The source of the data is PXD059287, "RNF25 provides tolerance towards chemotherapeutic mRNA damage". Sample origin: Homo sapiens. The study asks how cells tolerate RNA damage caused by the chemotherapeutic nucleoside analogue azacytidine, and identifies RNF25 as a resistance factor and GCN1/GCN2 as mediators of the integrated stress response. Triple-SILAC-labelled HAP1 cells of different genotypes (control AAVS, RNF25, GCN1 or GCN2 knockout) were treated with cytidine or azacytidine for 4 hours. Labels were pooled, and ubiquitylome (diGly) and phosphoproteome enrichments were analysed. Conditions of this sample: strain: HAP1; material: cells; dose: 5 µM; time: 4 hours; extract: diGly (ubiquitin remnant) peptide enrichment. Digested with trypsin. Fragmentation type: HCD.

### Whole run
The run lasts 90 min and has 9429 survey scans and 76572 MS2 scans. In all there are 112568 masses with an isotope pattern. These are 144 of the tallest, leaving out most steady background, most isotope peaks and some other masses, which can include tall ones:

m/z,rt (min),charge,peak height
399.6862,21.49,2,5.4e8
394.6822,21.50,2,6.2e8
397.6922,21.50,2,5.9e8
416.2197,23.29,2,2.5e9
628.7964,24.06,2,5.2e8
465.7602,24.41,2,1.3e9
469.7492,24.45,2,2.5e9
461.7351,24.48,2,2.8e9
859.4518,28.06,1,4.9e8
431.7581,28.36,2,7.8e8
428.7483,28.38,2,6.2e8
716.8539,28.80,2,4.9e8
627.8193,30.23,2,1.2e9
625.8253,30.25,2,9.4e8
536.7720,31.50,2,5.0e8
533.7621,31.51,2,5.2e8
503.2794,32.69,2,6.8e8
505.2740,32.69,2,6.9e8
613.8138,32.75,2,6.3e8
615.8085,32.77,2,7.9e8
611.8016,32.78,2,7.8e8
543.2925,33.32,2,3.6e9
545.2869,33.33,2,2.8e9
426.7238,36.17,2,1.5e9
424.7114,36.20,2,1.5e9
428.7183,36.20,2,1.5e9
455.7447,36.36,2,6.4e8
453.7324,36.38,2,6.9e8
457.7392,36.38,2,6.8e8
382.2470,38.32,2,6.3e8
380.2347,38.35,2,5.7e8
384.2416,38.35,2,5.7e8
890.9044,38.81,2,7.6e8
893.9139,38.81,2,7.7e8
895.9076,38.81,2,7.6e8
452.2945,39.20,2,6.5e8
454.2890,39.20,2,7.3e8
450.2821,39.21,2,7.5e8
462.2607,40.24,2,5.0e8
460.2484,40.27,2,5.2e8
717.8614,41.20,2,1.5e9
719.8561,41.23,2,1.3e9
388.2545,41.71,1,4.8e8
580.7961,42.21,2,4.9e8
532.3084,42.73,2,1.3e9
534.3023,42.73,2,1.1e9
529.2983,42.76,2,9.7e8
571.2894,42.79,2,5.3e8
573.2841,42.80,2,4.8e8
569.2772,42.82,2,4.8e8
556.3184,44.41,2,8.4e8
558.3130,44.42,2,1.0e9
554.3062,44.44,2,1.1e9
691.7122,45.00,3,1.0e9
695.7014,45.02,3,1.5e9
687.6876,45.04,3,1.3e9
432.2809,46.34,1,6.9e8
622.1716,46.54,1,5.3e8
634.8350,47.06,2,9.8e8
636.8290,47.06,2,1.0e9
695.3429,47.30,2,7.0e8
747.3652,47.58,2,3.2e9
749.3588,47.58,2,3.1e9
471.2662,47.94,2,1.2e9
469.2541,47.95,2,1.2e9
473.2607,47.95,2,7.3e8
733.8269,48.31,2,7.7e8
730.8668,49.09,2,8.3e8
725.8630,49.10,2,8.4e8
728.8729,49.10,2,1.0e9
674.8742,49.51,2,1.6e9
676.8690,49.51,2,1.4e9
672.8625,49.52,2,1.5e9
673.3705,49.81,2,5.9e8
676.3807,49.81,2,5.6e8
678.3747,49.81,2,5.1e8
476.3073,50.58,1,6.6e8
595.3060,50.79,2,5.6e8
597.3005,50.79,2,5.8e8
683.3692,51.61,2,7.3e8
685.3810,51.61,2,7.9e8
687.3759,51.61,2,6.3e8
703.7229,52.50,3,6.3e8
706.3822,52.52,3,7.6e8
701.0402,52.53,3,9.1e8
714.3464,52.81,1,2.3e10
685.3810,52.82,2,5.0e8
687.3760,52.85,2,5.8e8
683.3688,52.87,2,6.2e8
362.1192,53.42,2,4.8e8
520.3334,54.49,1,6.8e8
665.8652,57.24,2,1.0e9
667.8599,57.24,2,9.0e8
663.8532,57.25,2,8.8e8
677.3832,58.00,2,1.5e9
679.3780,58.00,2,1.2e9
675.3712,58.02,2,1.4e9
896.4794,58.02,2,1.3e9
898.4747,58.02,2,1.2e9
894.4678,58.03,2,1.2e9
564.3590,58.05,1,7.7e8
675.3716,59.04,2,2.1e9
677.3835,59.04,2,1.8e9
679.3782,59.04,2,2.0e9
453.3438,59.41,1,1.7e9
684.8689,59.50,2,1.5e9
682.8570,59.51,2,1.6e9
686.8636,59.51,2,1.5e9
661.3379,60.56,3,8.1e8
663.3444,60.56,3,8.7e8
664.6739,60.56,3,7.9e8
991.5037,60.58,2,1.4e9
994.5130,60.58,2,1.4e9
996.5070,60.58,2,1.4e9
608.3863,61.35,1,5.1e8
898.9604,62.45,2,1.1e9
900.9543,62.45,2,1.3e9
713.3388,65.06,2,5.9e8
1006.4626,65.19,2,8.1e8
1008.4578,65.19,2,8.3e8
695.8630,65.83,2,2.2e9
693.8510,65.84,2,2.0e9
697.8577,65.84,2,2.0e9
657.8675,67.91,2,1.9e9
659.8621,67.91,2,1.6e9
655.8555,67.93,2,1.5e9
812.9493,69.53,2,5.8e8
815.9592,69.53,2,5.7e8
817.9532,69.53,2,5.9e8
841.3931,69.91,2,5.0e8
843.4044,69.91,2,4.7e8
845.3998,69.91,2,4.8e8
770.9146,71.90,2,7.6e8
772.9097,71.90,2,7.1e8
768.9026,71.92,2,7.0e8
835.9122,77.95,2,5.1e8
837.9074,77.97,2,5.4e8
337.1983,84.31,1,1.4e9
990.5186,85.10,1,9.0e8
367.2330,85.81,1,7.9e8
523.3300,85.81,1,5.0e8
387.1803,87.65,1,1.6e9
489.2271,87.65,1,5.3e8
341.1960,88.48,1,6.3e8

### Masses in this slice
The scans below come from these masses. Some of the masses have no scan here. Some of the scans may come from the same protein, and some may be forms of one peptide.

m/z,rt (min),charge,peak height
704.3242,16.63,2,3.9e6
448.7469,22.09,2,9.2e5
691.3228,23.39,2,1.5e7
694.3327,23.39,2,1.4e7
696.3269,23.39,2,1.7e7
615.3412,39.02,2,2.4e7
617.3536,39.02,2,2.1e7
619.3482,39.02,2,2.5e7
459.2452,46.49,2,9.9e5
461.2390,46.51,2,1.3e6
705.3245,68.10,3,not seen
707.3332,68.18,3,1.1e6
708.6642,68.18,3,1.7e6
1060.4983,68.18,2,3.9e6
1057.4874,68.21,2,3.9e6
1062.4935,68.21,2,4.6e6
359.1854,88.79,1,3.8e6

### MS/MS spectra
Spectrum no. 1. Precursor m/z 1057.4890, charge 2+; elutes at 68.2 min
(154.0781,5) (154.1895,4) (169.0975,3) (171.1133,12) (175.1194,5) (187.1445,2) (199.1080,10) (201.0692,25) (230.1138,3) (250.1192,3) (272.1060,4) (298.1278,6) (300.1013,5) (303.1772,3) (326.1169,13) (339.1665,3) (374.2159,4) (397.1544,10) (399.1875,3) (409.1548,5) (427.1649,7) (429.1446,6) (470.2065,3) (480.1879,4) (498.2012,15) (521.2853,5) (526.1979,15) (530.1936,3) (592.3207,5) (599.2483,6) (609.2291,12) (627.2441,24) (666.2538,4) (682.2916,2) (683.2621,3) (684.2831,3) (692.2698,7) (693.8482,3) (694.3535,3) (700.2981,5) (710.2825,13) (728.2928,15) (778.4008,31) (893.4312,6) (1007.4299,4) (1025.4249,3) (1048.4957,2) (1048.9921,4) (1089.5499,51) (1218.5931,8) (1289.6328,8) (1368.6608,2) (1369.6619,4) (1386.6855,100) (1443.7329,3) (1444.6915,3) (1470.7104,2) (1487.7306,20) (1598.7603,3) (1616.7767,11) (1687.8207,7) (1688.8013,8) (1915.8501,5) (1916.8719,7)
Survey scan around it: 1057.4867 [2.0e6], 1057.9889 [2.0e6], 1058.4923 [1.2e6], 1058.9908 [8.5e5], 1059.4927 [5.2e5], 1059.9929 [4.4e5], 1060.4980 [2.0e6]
Match: TPC[+125.0477]AETPAEPVDWAFAQR
Posterior probability: 90%
Peak identities:
- 169.0975: internal-PA
- 171.1133: a2
- 175.1194: y1
- 199.1080: b2
- 272.1060: internal-C[+125.0477]A-CO
- 300.1013: internal-C[+125.0477]A
- 303.1772: y2
- 326.1169: internal-PC[+125.0477]
- 374.2159: y3
- 397.1544: internal-PC[+125.0477]A
- 399.1875: internal-AETP
- 409.1548: b3-H2O
- 427.1649: b3
- 429.1446: internal-C[+125.0477]AE
- 470.2065: a4
- 480.1879: b4-H2O
- 498.2012: b4
- 521.2853: y4
- 526.1979: internal-PC[+125.0477]AE
- 530.1936: internal-C[+125.0477]AET
- 592.3207: y5
- 599.2483: a5
- 609.2291: b5-H2O
- 627.2441: b5
- 693.8482: y12++
- 694.3535: y12++ isotope
- 700.2981: a6
- 710.2825: b6-H2O
- 728.2928: b6
- 778.4008: y6
- 893.4312: y7
- 1025.4249: b9
- 1089.5499: y9
- 1218.5931: y10
- 1289.6328: y11
- 1368.6608: y12-H2O
- 1369.6619: y12-NH3
- 1386.6855: y12
- 1470.7104: y13-NH3
- 1487.7306: y13
- 1598.7603: y14-H2O
- 1616.7767: y14
- 1687.8207: y15
- 1915.8501: y16

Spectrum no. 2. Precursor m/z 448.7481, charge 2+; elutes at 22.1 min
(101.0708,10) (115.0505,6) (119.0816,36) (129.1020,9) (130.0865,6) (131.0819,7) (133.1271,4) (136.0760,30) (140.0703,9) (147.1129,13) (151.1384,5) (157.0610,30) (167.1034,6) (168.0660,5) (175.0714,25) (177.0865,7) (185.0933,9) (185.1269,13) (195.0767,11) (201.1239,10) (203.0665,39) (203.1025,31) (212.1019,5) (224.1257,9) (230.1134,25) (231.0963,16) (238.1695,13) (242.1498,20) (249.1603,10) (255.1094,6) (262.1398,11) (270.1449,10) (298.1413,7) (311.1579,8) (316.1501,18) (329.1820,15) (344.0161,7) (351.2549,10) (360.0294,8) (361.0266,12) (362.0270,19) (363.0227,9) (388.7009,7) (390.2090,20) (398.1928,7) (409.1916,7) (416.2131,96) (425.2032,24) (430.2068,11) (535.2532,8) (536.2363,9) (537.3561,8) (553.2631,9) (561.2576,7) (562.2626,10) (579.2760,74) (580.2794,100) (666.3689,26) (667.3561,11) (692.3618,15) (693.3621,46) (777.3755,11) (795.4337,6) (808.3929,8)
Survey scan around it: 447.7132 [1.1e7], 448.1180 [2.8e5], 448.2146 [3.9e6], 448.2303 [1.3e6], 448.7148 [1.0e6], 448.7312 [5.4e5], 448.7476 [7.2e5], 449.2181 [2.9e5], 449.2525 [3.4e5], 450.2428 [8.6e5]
Match: TEESVISK[+4.0251]
Posterior probability: 85%
Next best: other [15%]
Peak identities:
- 133.1271: y1-H2O
- 151.1384: y1
- 203.1025: a2
- 231.0963: b2
- 238.1695: y2
- 351.2549: y3
- 537.3561: y5
- 795.4337: y7

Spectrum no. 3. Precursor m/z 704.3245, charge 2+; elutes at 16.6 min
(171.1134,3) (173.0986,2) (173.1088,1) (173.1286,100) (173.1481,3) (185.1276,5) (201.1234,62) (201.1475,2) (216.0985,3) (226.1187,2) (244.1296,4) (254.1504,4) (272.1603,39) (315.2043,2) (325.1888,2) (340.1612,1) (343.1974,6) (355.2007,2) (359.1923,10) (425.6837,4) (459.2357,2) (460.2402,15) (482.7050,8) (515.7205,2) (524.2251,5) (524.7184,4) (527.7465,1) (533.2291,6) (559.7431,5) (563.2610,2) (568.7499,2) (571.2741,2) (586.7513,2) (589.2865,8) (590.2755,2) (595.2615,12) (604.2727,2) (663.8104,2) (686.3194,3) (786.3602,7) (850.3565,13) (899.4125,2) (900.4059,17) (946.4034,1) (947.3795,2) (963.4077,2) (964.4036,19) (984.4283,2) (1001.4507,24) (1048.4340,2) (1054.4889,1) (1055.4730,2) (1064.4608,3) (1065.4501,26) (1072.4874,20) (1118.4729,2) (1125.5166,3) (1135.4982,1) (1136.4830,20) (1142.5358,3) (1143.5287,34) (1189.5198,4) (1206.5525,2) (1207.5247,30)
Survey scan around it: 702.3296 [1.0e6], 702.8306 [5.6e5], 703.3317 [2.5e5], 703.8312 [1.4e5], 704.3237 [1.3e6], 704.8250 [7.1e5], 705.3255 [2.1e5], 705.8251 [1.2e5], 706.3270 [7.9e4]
Match: TVAATNM[+15.9949]NETSSR[+10.0083]
Posterior probability: 99%
Peak identities:
- 171.1134: internal-VA
- 173.1286: a2
- 185.1276: y1
- 201.1234: b2
- 216.0985: internal-TN
- 226.1187: internal-AAT-H2O
- 244.1296: internal-AAT
- 254.1504: b3-H2O
- 272.1603: b3
- 315.2043: a4
- 325.1888: b4-H2O
- 343.1974: b4
- 359.1923: y3
- 425.6837: y7++
- 460.2402: y4
- 482.7050: y8++
- 524.2251: y9-H2O++
- 524.7184: y9-NH3++
- 533.2291: y9++
- 559.7431: y10-H2O++
- 568.7499: y10++
- 571.2741: y5-H2O
- 589.2865: y5
- 595.2615: y11-H2O++
- 786.3602: y7-CH4SO
- 850.3565: y7
- 900.4059: y8-CH4SO
- 947.3795: y8-NH3
- 964.4036: y8
- 1001.4507: y9-CH4SO
- 1048.4340: y9-NH3
- 1065.4501: y9
- 1072.4874: y10-CH4SO
- 1118.4729: b11-H2O
- 1136.4830: b11
- 1143.5287: y11-CH4SO
- 1189.5198: y11-H2O
- 1207.5247: y11

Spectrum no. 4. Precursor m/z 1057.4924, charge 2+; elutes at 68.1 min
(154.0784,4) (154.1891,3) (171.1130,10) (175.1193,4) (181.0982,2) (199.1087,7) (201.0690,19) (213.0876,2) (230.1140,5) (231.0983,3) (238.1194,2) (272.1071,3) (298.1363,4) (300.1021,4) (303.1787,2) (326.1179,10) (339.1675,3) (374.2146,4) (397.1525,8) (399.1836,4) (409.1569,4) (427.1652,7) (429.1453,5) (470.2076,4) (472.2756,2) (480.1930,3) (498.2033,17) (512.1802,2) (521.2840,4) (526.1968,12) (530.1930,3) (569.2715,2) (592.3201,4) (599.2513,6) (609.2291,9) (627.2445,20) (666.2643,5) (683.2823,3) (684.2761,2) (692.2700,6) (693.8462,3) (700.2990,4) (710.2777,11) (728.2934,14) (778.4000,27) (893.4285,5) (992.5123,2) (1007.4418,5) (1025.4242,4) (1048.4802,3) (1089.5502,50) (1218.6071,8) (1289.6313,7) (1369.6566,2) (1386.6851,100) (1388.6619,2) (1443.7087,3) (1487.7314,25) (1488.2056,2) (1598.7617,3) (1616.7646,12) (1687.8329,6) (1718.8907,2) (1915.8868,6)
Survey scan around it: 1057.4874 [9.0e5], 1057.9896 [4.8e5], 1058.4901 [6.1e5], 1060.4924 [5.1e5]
Same precursor as scan 1 and at about the same time. Shared peaks include that scan's y7, y9, y11, y12, y12++, y13, y14 and y16.
Match: TPC[+125.0477]AETPAEPVDWAFAQR
Posterior probability: 90%
Peak identities:
- 171.1130: a2
- 175.1193: y1
- 181.0982: b2-H2O
- 199.1087: b2
- 213.0876: internal-ET-H2O
- 231.0983: internal-ET
- 272.1071: internal-C[+125.0477]A-CO
- 300.1021: internal-C[+125.0477]A
- 303.1787: y2
- 326.1179: internal-PC[+125.0477]
- 374.2146: y3
- 397.1525: internal-PC[+125.0477]A
- 409.1569: b3-H2O
- 427.1652: b3
- 429.1453: internal-C[+125.0477]AE
- 470.2076: a4
- 480.1930: b4-H2O
- 498.2033: b4
- 521.2840: y4
- 526.1968: internal-PC[+125.0477]AE
- 530.1930: internal-C[+125.0477]AET
- 569.2715: internal-PVDWA
- 592.3201: y5
- 599.2513: a5
- 609.2291: b5-H2O
- 627.2445: b5
- 693.8462: y12++
- 700.2990: a6
- 710.2777: b6-H2O
- 728.2934: b6
- 778.4000: y6
- 893.4285: y7
- 1025.4242: b9
- 1048.4802: precursor-H2O++
- 1089.5502: y9
- 1289.6313: y11
- 1369.6566: y12-NH3
- 1386.6851: y12
- 1487.7314: y13
- 1598.7617: y14-H2O
- 1616.7646: y14
- 1915.8868: y16

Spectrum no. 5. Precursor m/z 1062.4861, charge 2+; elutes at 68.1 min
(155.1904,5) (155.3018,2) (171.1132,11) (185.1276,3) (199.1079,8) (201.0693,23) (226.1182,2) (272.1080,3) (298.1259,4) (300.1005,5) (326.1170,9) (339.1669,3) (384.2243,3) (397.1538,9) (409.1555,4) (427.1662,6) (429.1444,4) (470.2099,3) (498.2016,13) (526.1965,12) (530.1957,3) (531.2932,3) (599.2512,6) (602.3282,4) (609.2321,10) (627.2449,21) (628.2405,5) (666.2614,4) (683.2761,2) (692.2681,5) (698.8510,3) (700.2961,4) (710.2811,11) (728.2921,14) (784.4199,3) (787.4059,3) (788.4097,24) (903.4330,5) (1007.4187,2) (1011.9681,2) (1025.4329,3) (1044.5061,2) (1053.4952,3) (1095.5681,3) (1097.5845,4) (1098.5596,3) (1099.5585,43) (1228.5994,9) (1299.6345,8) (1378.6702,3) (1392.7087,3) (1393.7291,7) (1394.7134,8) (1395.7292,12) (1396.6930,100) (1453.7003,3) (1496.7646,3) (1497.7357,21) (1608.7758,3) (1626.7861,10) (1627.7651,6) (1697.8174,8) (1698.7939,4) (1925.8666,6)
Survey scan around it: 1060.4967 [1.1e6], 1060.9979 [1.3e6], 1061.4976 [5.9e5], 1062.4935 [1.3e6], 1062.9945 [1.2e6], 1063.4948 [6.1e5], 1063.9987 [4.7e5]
Compared with scan 4, this peptide measures about 9.99 Da heavier. Shared peaks include scan 4's b2, b3, b4, b5, b6 and b9. Moved by the same mass, divided by the ion's charge: that scan's y7 to 903.4330, y9 to 1099.5585, y11 to 1299.6345, y12 to 1396.6930, y12++ to 698.8510.
Match: TPC[+125.0477]AETPAEPVDWAFAQR[+10.0083]
Posterior probability: 90%
Peak identities:
- 171.1132: a2
- 185.1276: y1
- 199.1079: b2
- 272.1080: internal-C[+125.0477]A-CO
- 300.1005: internal-C[+125.0477]A
- 326.1170: internal-PC[+125.0477]
- 384.2243: y3
- 397.1538: internal-PC[+125.0477]A
- 409.1555: b3-H2O
- 427.1662: b3
- 429.1444: internal-C[+125.0477]AE
- 470.2099: a4
- 498.2016: b4
- 526.1965: internal-PC[+125.0477]AE
- 530.1957: internal-C[+125.0477]AET
- 531.2932: y4
- 599.2512: a5
- 602.3282: y5
- 609.2321: b5-H2O
- 627.2449: b5
- 698.8510: y12++
- 700.2961: a6
- 710.2811: b6-H2O
- 728.2921: b6
- 788.4097: y6
- 903.4330: y7
- 1007.4187: b9-H2O
- 1011.9681: y17++
- 1025.4329: b9
- 1053.4952: precursor-H2O++
- 1099.5585: y9
- 1228.5994: y10
- 1299.6345: y11
- 1378.6702: y12-H2O
- 1396.6930: y12
- 1497.7357: y13
- 1608.7758: y14-H2O
- 1626.7861: y14
- 1697.8174: y15
- 1925.8666: y16

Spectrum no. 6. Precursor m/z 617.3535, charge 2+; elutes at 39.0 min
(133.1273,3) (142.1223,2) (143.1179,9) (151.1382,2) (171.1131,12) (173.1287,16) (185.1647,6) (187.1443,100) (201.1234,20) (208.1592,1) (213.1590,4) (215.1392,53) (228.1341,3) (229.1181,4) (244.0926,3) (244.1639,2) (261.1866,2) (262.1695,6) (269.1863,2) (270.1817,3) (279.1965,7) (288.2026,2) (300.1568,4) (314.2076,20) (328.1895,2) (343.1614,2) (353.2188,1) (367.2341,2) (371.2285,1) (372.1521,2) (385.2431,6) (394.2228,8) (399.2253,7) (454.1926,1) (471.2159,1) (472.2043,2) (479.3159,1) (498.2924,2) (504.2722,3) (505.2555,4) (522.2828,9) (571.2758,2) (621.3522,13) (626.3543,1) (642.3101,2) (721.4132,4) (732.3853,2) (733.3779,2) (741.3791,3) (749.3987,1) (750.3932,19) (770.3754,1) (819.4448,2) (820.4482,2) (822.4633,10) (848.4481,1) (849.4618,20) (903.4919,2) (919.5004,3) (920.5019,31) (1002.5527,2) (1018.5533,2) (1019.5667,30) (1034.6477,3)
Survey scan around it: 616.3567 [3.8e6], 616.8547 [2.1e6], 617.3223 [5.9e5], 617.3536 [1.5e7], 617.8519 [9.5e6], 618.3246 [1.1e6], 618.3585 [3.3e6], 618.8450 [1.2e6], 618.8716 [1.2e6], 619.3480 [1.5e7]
Match: TIVAVEVQDQK[+4.0251]
Posterior probability: 99%
Peak identities:
- 133.1273: y1-H2O
- 143.1179: internal-VA-CO
- 151.1382: y1
- 171.1131: internal-VA
- 185.1647: internal-IV-CO
- 187.1443: a2
- 201.1234: internal-VE-CO
- 213.1590: internal-IV
- 215.1392: b2
- 228.1341: internal-VQ
- 229.1181: internal-VE
- 244.0926: internal-QD
- 261.1866: y2-H2O
- 262.1695: y2-NH3
- 270.1817: internal-VAV
- 279.1965: y2
- 300.1568: internal-AVE
- 314.2076: b3
- 328.1895: internal-VEV
- 343.1614: internal-VQD
- 367.2341: b4-H2O
- 372.1521: internal-QDQ
- 385.2431: b4
- 394.2228: y3
- 399.2253: internal-VAVE
- 472.2043: internal-EVQD
- 504.2722: y4-H2O
- 505.2555: y4-NH3
- 522.2828: y4
- 621.3522: y5
- 732.3853: y6-H2O
- 750.3932: y6
- 849.4618: y7
- 920.5019: y8
- 1019.5667: y9

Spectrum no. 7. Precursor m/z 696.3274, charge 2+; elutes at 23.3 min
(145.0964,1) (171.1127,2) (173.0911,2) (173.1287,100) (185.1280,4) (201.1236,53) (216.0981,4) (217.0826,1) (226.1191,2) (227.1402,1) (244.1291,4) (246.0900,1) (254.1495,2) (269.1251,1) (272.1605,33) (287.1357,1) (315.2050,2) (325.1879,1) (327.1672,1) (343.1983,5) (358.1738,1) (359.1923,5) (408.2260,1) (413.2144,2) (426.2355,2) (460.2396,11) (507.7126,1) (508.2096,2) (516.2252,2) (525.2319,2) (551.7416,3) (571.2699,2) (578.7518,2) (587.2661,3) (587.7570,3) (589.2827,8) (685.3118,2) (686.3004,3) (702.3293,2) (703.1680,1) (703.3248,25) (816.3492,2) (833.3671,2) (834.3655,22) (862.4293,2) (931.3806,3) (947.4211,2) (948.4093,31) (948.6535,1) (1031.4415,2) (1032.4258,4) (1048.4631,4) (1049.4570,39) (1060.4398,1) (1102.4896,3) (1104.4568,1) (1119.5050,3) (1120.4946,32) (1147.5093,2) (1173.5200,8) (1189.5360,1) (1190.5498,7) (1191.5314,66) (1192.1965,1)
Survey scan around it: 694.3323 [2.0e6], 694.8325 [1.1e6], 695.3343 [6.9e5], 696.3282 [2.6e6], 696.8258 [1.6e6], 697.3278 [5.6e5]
Relative to scan 3, the neutral mass is about 15.99 Da lighter. Recurring here: scan 3's b2, b3, b4, y1, y3, y4 and y5. Shifted by that mass, divided by the ion's charge: scan 3's b11 to 1120.4946, y7 to 834.3655, y8 to 948.4093, y9 to 1049.4570, y9++ to 525.2319.
Match: TVAATNMNETSSR[+10.0083]
Posterior probability: 99%
Peak identities:
- 145.0964: internal-AT-CO
- 171.1127: internal-VA
- 173.0911: internal-AT
- 173.1287: a2
- 185.1280: y1
- 201.1236: b2
- 216.0981: internal-TN
- 226.1191: internal-AAT-H2O
- 244.1291: internal-AAT
- 246.0900: internal-NM
- 254.1495: b3-H2O
- 269.1251: internal-ATN-H2O
- 272.1605: b3
- 287.1357: internal-ATN
- 315.2050: a4
- 325.1879: b4-H2O
- 343.1983: b4
- 358.1738: internal-AATN
- 359.1923: y3
- 426.2355: b5-H2O
- 460.2396: y4
- 516.2252: y9-H2O++
- 525.2319: y9++
- 551.7416: y10-H2O++
- 571.2699: y5-H2O
- 587.2661: y11-H2O++
- 587.7570: y11-NH3++
- 589.2827: y5
- 685.3118: y6-H2O
- 686.3004: y6-NH3
- 703.3248: y6
- 816.3492: y7-H2O
- 834.3655: y7
- 931.3806: y8-NH3
- 948.4093: y8
- 1031.4415: y9-H2O
- 1032.4258: y9-NH3
- 1049.4570: y9
- 1102.4896: b11-H2O
- 1120.4946: b11
- 1173.5200: y11-H2O
- 1191.5314: y11

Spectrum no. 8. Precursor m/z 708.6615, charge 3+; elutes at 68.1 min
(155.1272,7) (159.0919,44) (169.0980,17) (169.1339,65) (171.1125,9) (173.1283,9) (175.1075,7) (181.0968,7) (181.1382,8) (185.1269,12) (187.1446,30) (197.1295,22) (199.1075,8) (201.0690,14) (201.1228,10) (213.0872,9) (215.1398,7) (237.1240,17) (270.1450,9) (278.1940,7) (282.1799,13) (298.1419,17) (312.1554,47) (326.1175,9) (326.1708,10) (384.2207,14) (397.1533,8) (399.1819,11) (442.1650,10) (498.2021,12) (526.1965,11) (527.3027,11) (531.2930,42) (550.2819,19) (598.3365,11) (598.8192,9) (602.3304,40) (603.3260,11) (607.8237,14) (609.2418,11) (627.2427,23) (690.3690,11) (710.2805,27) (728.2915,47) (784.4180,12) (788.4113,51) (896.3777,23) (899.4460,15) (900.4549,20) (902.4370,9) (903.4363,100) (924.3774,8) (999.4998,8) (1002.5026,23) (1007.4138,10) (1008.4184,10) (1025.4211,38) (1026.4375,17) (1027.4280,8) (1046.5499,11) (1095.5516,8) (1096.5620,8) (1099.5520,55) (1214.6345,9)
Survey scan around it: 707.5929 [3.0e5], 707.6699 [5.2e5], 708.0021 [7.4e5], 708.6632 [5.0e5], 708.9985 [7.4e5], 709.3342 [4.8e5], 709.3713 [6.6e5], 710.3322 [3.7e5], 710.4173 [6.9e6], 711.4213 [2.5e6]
Same neutral mass as scan 5, in a different charge state and at about the same time. Recurring here: scan 5's b9, y1, y3, y4, y5, y6, y7 and y9.
Match: TPC[+125.0477]AETPAEPVDWAFAQR[+10.0083]
Posterior probability: 90%
Peak identities:
- 159.0919: imm(W)
- 169.0980: internal-PA
- 169.1339: internal-PV-CO
- 171.1125: a2
- 181.0968: b2-H2O
- 185.1269: y1
- 197.1295: internal-PV
- 199.1075: b2
- 270.1450: internal-TPA
- 298.1419: internal-PAE
- 312.1554: internal-PVD
- 326.1175: internal-PC[+125.0477]
- 326.1708: internal-EPV
- 384.2207: y3
- 397.1533: internal-PC[+125.0477]A
- 498.2021: b4
- 526.1965: internal-PC[+125.0477]AE
- 531.2930: y4
- 550.2819: y9++
- 602.3304: y5
- 609.2418: b5-H2O
- 627.2427: b5
- 710.2805: b6-H2O
- 728.2915: b6
- 788.4113: y6
- 896.3777: b8
- 903.4363: y7
- 1002.5026: y8
- 1007.4138: b9-H2O
- 1008.4184: b9-H2O isotope
- 1025.4211: b9
- 1099.5520: y9

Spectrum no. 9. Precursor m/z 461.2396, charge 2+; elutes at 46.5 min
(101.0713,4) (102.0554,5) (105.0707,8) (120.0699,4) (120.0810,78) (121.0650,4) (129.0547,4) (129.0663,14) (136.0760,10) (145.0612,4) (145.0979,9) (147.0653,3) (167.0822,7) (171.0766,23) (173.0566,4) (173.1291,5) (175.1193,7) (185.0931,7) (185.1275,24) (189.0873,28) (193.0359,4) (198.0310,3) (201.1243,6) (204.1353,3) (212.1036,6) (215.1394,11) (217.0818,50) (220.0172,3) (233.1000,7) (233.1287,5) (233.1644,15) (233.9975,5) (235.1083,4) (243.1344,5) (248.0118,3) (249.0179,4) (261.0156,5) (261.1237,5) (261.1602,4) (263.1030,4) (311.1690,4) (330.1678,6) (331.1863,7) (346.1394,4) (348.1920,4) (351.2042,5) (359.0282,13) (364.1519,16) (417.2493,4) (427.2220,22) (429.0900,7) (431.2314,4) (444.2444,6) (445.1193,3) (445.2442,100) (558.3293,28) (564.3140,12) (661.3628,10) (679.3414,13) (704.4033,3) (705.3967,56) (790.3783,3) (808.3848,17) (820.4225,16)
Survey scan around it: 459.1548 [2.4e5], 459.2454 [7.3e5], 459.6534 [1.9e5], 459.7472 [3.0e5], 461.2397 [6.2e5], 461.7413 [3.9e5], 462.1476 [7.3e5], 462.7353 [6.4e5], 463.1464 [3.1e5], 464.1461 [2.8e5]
Match: TDFIPYR[+10.0083]
Posterior probability: 99%
Peak identities:
- 120.0810: imm(F)
- 136.0760: imm(Y)
- 185.1275: y1
- 189.0873: a2
- 217.0818: b2
- 233.1287: internal-PY-CO
- 233.1644: internal-FI-CO
- 235.1083: internal-DF-CO
- 261.1237: internal-PY
- 261.1602: internal-FI
- 263.1030: internal-DF
- 346.1394: b3-H2O
- 348.1920: y2
- 364.1519: b3
- 445.2442: y3
- 558.3293: y4
- 705.3967: y5
- 820.4225: y6

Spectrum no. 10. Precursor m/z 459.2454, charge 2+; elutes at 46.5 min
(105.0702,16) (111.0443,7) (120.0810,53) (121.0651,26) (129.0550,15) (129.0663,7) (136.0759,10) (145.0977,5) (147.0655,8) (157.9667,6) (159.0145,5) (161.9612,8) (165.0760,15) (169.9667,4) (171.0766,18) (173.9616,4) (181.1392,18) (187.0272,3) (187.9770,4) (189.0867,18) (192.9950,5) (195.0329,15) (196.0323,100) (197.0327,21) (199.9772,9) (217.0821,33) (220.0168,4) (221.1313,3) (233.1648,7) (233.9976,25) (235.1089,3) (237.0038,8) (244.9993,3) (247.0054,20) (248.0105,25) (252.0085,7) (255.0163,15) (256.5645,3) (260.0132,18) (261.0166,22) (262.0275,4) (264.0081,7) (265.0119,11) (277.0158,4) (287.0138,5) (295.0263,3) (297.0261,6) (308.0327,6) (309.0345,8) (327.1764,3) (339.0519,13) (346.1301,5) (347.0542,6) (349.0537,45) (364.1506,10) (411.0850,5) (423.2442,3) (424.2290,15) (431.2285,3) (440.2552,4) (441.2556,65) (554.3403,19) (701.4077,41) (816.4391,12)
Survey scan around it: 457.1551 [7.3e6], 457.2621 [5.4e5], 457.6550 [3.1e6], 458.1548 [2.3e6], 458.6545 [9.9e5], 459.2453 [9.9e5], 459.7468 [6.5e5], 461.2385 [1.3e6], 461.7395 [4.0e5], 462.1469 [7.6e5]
Against scan 9, the neutral mass is about 3.99 Da lighter. Recurring here: scan 9's b2 and b3. Moved by the same mass: scan 9's y1 to 181.1392, y3 to 441.2556, y4 to 554.3403, y5 to 701.4077, y6 to 816.4391.
Match: TDFIPYR[+6.0201]
Posterior probability: 99%
Peak identities:
- 120.0810: imm(F)
- 136.0759: imm(Y)
- 181.1392: y1
- 189.0867: a2
- 217.0821: b2
- 327.1764: y2-NH3
- 364.1506: b3
- 423.2442: y3-H2O
- 424.2290: y3-NH3
- 441.2556: y3
- 554.3403: y4
- 701.4077: y5
- 816.4391: y6

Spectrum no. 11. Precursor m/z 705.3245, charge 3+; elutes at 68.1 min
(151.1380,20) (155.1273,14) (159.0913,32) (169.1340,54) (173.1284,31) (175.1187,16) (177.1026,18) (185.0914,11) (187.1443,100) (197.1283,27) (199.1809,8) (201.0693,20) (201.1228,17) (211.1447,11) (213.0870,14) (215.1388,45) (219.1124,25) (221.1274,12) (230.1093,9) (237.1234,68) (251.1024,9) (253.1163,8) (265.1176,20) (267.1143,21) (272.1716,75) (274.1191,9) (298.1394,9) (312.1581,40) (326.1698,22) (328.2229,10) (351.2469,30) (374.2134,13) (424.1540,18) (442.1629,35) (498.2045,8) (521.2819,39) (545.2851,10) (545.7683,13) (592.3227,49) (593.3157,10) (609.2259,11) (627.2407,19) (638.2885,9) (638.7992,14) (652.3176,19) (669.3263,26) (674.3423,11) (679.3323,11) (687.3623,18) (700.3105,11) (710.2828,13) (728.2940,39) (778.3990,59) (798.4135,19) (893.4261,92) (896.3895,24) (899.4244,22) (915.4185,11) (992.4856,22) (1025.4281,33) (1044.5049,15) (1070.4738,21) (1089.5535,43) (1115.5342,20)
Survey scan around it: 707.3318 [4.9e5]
Same neutral mass as scan 1, in a different charge state and at about the same time. The peaks in common include scan 1's b9, y1, y3, y4, y5, y6, y7 and y9.
Match: TPC[+125.0477]AETPAEPVDWAFAQR
Posterior probability: 90%
Peak identities:
- 159.0913: imm(W)
- 175.1187: y1
- 298.1394: internal-PAE
- 312.1581: internal-PVD
- 326.1698: internal-EPV
- 374.2134: y3
- 498.2045: b4
- 521.2819: y4
- 545.2851: y9++
- 592.3227: y5
- 609.2259: b5-H2O
- 627.2407: b5
- 710.2828: b6-H2O
- 728.2940: b6
- 778.3990: y6
- 893.4261: y7
- 896.3895: b8
- 992.4856: y8
- 1025.4281: b9
- 1089.5535: y9

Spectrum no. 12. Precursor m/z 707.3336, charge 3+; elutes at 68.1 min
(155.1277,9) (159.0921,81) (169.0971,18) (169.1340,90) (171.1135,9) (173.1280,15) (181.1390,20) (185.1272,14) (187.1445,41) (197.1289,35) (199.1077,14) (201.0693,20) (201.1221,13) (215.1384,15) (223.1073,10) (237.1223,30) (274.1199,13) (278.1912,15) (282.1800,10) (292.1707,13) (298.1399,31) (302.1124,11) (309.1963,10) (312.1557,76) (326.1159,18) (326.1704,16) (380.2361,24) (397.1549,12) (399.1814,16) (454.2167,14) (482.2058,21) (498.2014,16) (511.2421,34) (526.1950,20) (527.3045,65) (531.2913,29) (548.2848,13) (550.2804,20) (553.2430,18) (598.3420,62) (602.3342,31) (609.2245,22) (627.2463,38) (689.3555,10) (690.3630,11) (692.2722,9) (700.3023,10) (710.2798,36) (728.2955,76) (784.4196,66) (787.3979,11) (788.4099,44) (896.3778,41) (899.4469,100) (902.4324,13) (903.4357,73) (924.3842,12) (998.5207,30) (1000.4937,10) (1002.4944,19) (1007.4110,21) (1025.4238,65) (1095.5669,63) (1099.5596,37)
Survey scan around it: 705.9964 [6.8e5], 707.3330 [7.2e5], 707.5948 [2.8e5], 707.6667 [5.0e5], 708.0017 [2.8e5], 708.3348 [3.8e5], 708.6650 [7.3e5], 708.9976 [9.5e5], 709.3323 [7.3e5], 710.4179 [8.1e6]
Compared with scan 4, this peptide measures about 6.01 Da heavier. Recurring here: that scan's b2, b4, b5, b6 and b9. Shifted by that mass: scan 4's y2 to 309.1963, y4 to 527.3045, y5 to 598.3420, y6 to 784.4196, y7 to 899.4469.
Match: TPC[+125.0477]AETPAEPVDWAFAQR[+6.0201]
Posterior probability: 90%
Peak identities:
- 159.0921: imm(W)
- 169.0971: internal-PA
- 169.1340: internal-PV-CO
- 171.1135: a2
- 181.1390: y1
- 197.1289: internal-PV
- 199.1077: b2
- 274.1199: internal-DW-CO
- 292.1707: y2-NH3
- 298.1399: internal-PAE
- 302.1124: internal-DW
- 309.1963: y2
- 312.1557: internal-PVD
- 326.1159: internal-PC[+125.0477]
- 326.1704: internal-EPV
- 380.2361: y3
- 397.1549: internal-PC[+125.0477]A
- 498.2014: b4
- 526.1950: internal-PC[+125.0477]AE
- 527.3045: y4
- 548.2848: y9++
- 598.3420: y5
- 609.2245: b5-H2O
- 627.2463: b5
- 710.2798: b6-H2O
- 728.2955: b6
- 784.4196: y6
- 896.3778: b8
- 899.4469: y7
- 998.5207: y8
- 1007.4110: b9-H2O
- 1025.4238: b9
- 1095.5669: y9

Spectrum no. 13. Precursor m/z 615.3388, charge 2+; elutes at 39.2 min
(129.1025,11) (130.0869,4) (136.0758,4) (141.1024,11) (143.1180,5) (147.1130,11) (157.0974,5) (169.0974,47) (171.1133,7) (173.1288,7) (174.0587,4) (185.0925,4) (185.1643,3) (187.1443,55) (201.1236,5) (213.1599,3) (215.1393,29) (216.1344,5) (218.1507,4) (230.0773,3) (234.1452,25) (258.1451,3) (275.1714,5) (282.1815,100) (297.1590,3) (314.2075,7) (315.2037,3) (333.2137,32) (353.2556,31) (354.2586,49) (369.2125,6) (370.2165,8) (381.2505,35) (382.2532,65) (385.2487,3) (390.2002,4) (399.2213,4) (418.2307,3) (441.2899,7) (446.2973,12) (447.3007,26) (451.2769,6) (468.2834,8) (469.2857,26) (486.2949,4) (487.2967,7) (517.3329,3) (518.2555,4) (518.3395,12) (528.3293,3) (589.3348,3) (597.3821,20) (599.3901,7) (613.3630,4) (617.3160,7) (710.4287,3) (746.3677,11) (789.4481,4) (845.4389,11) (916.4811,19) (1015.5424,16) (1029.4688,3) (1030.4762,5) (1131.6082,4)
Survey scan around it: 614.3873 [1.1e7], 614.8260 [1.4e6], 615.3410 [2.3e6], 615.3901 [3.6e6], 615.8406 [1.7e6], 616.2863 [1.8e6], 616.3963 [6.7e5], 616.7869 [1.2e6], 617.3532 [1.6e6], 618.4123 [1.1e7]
Against scan 6, this peptide measures about 4.03 Da lighter. Shared peaks include scan 6's b2, b3 and b4. Shifted by that mass: that scan's y1 to 147.1130, y2 to 275.1714, y3 to 390.2002, y4 to 518.2555, y6 to 746.3677.
Match: TIVAVEVQDQK
Posterior probability: 99%
Peak identities:
- 129.1025: y1-H2O
- 130.0869: y1-NH3
- 147.1130: y1
- 187.1443: a2
- 215.1393: b2
- 258.1451: y2-NH3
- 275.1714: y2
- 314.2075: b3
- 385.2487: b4
- 390.2002: y3
- 399.2213: internal-VAVE
- 518.2555: y4
- 613.3630: b6
- 746.3677: y6
- 845.4389: y7
- 916.4811: y8
- 1015.5424: y9

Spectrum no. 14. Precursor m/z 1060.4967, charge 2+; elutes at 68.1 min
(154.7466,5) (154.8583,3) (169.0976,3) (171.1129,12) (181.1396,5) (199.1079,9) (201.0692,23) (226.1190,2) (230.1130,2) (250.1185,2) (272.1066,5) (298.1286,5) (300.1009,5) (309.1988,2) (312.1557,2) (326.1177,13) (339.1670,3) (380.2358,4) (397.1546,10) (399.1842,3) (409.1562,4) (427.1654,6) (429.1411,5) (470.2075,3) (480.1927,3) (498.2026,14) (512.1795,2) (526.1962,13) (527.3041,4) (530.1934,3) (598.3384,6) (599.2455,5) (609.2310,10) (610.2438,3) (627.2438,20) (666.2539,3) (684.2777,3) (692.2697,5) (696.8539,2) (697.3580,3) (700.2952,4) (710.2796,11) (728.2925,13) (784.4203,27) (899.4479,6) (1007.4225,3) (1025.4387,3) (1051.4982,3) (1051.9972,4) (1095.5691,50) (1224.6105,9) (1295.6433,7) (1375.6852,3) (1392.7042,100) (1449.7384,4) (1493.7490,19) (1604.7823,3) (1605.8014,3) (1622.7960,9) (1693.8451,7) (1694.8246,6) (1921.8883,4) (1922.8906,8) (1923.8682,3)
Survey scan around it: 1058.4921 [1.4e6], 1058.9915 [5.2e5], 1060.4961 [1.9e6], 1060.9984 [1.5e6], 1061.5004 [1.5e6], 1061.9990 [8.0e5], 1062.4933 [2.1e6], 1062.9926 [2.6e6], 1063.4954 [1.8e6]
Same neutral mass as scan 12, in a different charge state and at about the same time. Recurring here: that scan's y1, y2, y3, y4, y5, y6, y7 and y9.
Match: TPC[+125.0477]AETPAEPVDWAFAQR[+6.0201]
Posterior probability: 90%
Peak identities:
- 169.0976: internal-PA
- 171.1129: a2
- 181.1396: y1
- 199.1079: b2
- 272.1066: internal-C[+125.0477]A-CO
- 300.1009: internal-C[+125.0477]A
- 309.1988: y2
- 312.1557: internal-PVD
- 326.1177: internal-PC[+125.0477]
- 380.2358: y3
- 397.1546: internal-PC[+125.0477]A
- 409.1562: b3-H2O
- 427.1654: b3
- 429.1411: internal-C[+125.0477]AE
- 470.2075: a4
- 480.1927: b4-H2O
- 498.2026: b4
- 526.1962: internal-PC[+125.0477]AE
- 527.3041: y4
- 530.1934: internal-C[+125.0477]AET
- 598.3384: y5
- 609.2310: b5-H2O
- 627.2438: b5
- 696.8539: y12++
- 697.3580: y12++ isotope
- 700.2952: a6
- 710.2796: b6-H2O
- 728.2925: b6
- 784.4203: y6
- 899.4479: y7
- 1007.4225: b9-H2O
- 1051.4982: precursor-H2O++
- 1051.9972: precursor-H2O++ isotope
- 1095.5691: y9
- 1224.6105: y10
- 1295.6433: y11
- 1375.6852: y12-NH3
- 1392.7042: y12
- 1493.7490: y13
- 1604.7823: y14-H2O
- 1622.7960: y14
- 1693.8451: y15
- 1921.8883: y16
- 1922.8906: y16 isotope

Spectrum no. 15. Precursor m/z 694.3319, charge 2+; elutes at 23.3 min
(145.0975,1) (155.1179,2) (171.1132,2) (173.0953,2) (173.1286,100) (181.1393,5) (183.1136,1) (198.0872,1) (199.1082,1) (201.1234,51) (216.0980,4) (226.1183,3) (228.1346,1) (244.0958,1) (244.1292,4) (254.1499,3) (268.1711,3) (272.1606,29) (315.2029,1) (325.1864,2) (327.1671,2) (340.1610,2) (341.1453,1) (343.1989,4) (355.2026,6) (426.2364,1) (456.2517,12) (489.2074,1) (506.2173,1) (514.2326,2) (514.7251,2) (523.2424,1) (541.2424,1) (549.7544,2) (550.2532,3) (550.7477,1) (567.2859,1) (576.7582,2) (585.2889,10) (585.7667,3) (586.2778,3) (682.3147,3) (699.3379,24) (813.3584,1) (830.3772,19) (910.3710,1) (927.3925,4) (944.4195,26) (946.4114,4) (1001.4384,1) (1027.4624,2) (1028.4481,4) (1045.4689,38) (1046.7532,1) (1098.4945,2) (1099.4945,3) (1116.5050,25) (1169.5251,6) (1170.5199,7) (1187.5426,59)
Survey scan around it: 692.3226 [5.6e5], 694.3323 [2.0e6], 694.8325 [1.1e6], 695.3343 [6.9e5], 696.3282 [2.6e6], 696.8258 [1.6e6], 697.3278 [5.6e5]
Relative to scan 7, the neutral mass is about 3.99 Da lighter. Recurring here: that scan's b2, b3 and b4. Shifted by that mass: that scan's y1 to 181.1393, y3 to 355.2026, y4 to 456.2517, y5 to 585.2889, y6 to 699.3379.
Match: TVAATNMNETSSR[+6.0201]
Posterior probability: 99%
Peak identities:
- 171.1132: internal-VA
- 173.1286: a2
- 181.1393: y1
- 183.1136: b2-H2O
- 198.0872: internal-TN-H2O
- 201.1234: b2
- 216.0980: internal-TN
- 226.1183: internal-AAT-H2O
- 244.1292: internal-AAT
- 254.1499: b3-H2O
- 268.1711: y2
- 272.1606: b3
- 315.2029: a4
- 325.1864: b4-H2O
- 343.1989: b4
- 355.2026: y3
- 426.2364: b5-H2O
- 456.2517: y4
- 514.2326: y9-H2O++
- 514.7251: y9-NH3++
- 523.2424: y9++
- 549.7544: y10-H2O++
- 567.2859: y5-H2O
- 585.2889: y5
- 585.7667: y11-NH3++
- 682.3147: y6-NH3
- 699.3379: y6
- 813.3584: y7-NH3
- 830.3772: y7
- 927.3925: y8-NH3
- 944.4195: y8
- 1027.4624: y9-H2O
- 1028.4481: y9-NH3
- 1045.4689: y9
- 1098.4945: y10-H2O
- 1099.4945: y10-H2O isotope
- 1116.5050: y10
- 1169.5251: y11-H2O
- 1170.5199: y11-NH3
- 1187.5426: y11

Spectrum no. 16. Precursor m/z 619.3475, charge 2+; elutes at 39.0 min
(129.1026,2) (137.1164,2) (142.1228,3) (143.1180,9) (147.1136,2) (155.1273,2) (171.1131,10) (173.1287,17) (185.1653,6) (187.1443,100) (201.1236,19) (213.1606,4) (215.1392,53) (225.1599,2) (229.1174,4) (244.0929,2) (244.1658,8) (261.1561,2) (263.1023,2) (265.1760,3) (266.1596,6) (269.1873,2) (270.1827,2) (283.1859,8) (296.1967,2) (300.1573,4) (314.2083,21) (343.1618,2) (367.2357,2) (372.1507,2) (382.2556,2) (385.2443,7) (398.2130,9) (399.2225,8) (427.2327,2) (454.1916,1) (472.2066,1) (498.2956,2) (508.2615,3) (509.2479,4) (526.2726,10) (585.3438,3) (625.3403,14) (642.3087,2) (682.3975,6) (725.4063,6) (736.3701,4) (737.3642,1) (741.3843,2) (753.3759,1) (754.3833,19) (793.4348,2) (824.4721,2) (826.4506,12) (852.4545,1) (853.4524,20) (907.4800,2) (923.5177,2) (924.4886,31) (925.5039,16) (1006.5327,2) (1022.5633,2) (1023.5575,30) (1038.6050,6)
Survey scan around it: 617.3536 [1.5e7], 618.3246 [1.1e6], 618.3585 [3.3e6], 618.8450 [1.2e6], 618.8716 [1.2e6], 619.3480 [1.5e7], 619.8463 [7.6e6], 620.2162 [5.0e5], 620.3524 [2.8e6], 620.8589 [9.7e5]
Against scan 13, this peptide measures about 8.02 Da heavier. The peaks in common include scan 13's b2, b3 and b4. Moved by the same mass: scan 13's y1 to 155.1273, y2 to 283.1859, y3 to 398.2130, y4 to 526.2726, y6 to 754.3833.
Match: TIVAVEVQDQK[+8.0142]
Posterior probability: 99%
Peak identities:
- 137.1164: y1-H2O
- 143.1180: internal-VA-CO
- 155.1273: y1
- 171.1131: internal-VA
- 185.1653: internal-IV-CO
- 187.1443: a2
- 201.1236: internal-VE-CO
- 213.1606: internal-IV
- 215.1392: b2
- 229.1174: internal-VE
- 244.0929: internal-QD
- 265.1760: y2-H2O
- 266.1596: y2-NH3
- 270.1827: internal-VAV
- 283.1859: y2
- 296.1967: b3-H2O
- 300.1573: internal-AVE
- 314.2083: b3
- 343.1618: internal-VQD
- 367.2357: b4-H2O
- 372.1507: internal-QDQ
- 385.2443: b4
- 398.2130: y3
- 399.2225: internal-VAVE
- 427.2327: y7++
- 472.2066: internal-EVQD
- 508.2615: y4-H2O
- 509.2479: y4-NH3
- 526.2726: y4
- 625.3403: y5
- 736.3701: y6-H2O
- 754.3833: y6
- 853.4524: y7
- 924.4886: y8
- 1006.5327: y9-NH3
- 1023.5575: y9

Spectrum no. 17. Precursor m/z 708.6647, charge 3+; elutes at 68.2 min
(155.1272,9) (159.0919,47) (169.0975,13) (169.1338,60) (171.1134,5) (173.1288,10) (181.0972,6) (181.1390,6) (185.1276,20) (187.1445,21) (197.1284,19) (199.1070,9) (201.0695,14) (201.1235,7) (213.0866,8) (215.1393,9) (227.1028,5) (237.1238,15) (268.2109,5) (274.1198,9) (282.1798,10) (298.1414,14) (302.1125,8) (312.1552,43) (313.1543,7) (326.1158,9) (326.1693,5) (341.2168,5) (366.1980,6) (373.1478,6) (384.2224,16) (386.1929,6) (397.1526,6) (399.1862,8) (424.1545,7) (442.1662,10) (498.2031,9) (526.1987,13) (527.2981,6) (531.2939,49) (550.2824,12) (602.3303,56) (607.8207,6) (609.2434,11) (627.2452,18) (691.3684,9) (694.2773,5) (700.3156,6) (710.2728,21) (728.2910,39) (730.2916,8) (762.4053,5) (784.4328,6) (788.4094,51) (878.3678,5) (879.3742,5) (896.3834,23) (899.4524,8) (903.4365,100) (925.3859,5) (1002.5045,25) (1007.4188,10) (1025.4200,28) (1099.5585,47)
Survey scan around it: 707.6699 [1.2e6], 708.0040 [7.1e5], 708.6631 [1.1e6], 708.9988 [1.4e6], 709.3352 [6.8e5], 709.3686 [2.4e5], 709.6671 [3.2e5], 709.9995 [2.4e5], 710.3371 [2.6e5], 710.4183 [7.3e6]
Same precursor as scan 8 and at about the same time. The peaks in common include scan 8's y3, y4, y5, y6, y7, y8, y9 and y9++.
Match: TPC[+125.0477]AETPAEPVDWAFAQR[+10.0083]
Posterior probability: 90%
Peak identities:
- 159.0919: imm(W)
- 169.0975: internal-PA
- 169.1338: internal-PV-CO
- 171.1134: a2
- 181.0972: b2-H2O
- 185.1276: y1
- 197.1284: internal-PV
- 199.1070: b2
- 227.1028: internal-EP
- 274.1198: internal-DW-CO
- 298.1414: internal-PAE
- 302.1125: internal-DW
- 312.1552: internal-PVD
- 326.1158: internal-PC[+125.0477]
- 326.1693: internal-EPV
- 384.2224: y3
- 386.1929: y6-NH3++
- 397.1526: internal-PC[+125.0477]A
- 399.1862: internal-AETP
- 498.2031: b4
- 526.1987: internal-PC[+125.0477]AE
- 531.2939: y4
- 550.2824: y9++
- 602.3303: y5
- 627.2452: b5
- 728.2910: b6
- 788.4094: y6
- 878.3678: b8-H2O
- 879.3742: b8-H2O isotope
- 896.3834: b8
- 903.4365: y7
- 1002.5045: y8
- 1007.4188: b9-H2O
- 1025.4200: b9
- 1099.5585: y9

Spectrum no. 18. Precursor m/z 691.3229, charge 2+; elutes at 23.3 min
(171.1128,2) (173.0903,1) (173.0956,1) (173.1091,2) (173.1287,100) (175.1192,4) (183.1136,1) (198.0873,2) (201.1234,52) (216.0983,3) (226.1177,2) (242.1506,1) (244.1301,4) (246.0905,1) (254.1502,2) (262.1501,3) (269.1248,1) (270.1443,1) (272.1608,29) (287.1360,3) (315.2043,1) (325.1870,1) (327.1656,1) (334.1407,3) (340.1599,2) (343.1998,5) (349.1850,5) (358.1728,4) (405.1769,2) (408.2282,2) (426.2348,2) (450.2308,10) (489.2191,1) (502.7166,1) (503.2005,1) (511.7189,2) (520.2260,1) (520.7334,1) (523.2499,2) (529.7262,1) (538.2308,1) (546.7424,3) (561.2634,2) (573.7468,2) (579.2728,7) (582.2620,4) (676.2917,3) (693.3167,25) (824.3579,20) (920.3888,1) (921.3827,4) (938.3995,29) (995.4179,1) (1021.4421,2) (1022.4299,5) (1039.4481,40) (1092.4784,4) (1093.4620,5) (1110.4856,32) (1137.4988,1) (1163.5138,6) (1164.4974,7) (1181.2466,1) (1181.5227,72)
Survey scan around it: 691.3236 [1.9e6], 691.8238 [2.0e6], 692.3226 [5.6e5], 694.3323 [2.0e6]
Against scan 15, this peptide measures about 6.02 Da lighter. Recurring here: scan 15's b2, b3 and b4. Shifted by that mass: scan 15's y1 to 175.1192, y2 to 262.1501, y3 to 349.1850, y4 to 450.2308, y5 to 579.2728.
Match: TVAATNMNETSSR
Posterior probability: 99%
Peak identities:
- 171.1128: internal-VA
- 173.0903: internal-AT
- 173.1287: a2
- 175.1192: y1
- 183.1136: b2-H2O
- 198.0873: internal-TN-H2O
- 201.1234: b2
- 216.0983: internal-TN
- 226.1177: internal-AAT-H2O
- 242.1506: internal-VAA
- 244.1301: internal-AAT
- 246.0905: internal-NM
- 254.1502: b3-H2O
- 262.1501: y2
- 269.1248: internal-ATN-H2O
- 272.1608: b3
- 287.1360: internal-ATN
- 315.2043: a4
- 325.1870: b4-H2O
- 343.1998: b4
- 349.1850: y3
- 358.1728: internal-AATN
- 426.2348: b5-H2O
- 450.2308: y4
- 511.7189: y9-NH3++
- 520.2260: y9++
- 546.7424: y10-H2O++
- 561.2634: y5-H2O
- 579.2728: y5
- 582.2620: y11-H2O++
- 676.2917: y6-NH3
- 693.3167: y6
- 824.3579: y7
- 920.3888: y8-H2O
- 938.3995: y8
- 1021.4421: y9-H2O
- 1022.4299: y9-NH3
- 1039.4481: y9
- 1092.4784: y10-H2O
- 1093.4620: y10-NH3
- 1110.4856: y10
- 1163.5138: y11-H2O
- 1164.4974: y11-NH3
- 1181.5227: y11

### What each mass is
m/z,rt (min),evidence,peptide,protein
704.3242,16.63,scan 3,TVAATNM[+15.9949]NETSSR[+10.0083],KIF1A (or a close relative)
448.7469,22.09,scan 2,TEESVISK[+4.0251],GLMN
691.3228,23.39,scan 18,TVAATNMNETSSR,KIF1A (or a close relative)
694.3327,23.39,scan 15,TVAATNMNETSSR[+6.0201],KIF1A (or a close relative)
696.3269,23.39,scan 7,TVAATNMNETSSR[+10.0083],KIF1A (or a close relative)
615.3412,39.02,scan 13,TIVAVEVQDQK,KIF1A
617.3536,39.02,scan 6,TIVAVEVQDQK[+4.0251],KIF1A
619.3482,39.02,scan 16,TIVAVEVQDQK[+8.0142],KIF1A
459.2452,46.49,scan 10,TDFIPYR[+6.0201],KIF1A (or a close relative)
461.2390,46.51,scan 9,TDFIPYR[+10.0083],KIF1A (or a close relative)
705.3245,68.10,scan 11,TPC[+125.0477]AETPAEPVDWAFAQR,KIF1A
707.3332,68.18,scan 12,TPC[+125.0477]AETPAEPVDWAFAQR[+6.0201],KIF1A
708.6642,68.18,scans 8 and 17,TPC[+125.0477]AETPAEPVDWAFAQR[+10.0083],KIF1A
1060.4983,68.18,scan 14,TPC[+125.0477]AETPAEPVDWAFAQR[+6.0201],KIF1A
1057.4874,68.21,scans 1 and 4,TPC[+125.0477]AETPAEPVDWAFAQR,KIF1A
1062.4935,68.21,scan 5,TPC[+125.0477]AETPAEPVDWAFAQR[+10.0083],KIF1A
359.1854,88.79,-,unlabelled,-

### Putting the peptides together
- Scans 1, 3, 4, 5, 6, 7, 8, 9, 10, 11, 12, 13, 14, 15, 16, 17 and 18: 4 peptides of Kinesin-like protein KIF1A (KIF1A, Q12756). These scans cover residues 204-216, 301-307, 607-624 and 783-793 of its 1690 residues. 2 of the peptides could also come from a close relative.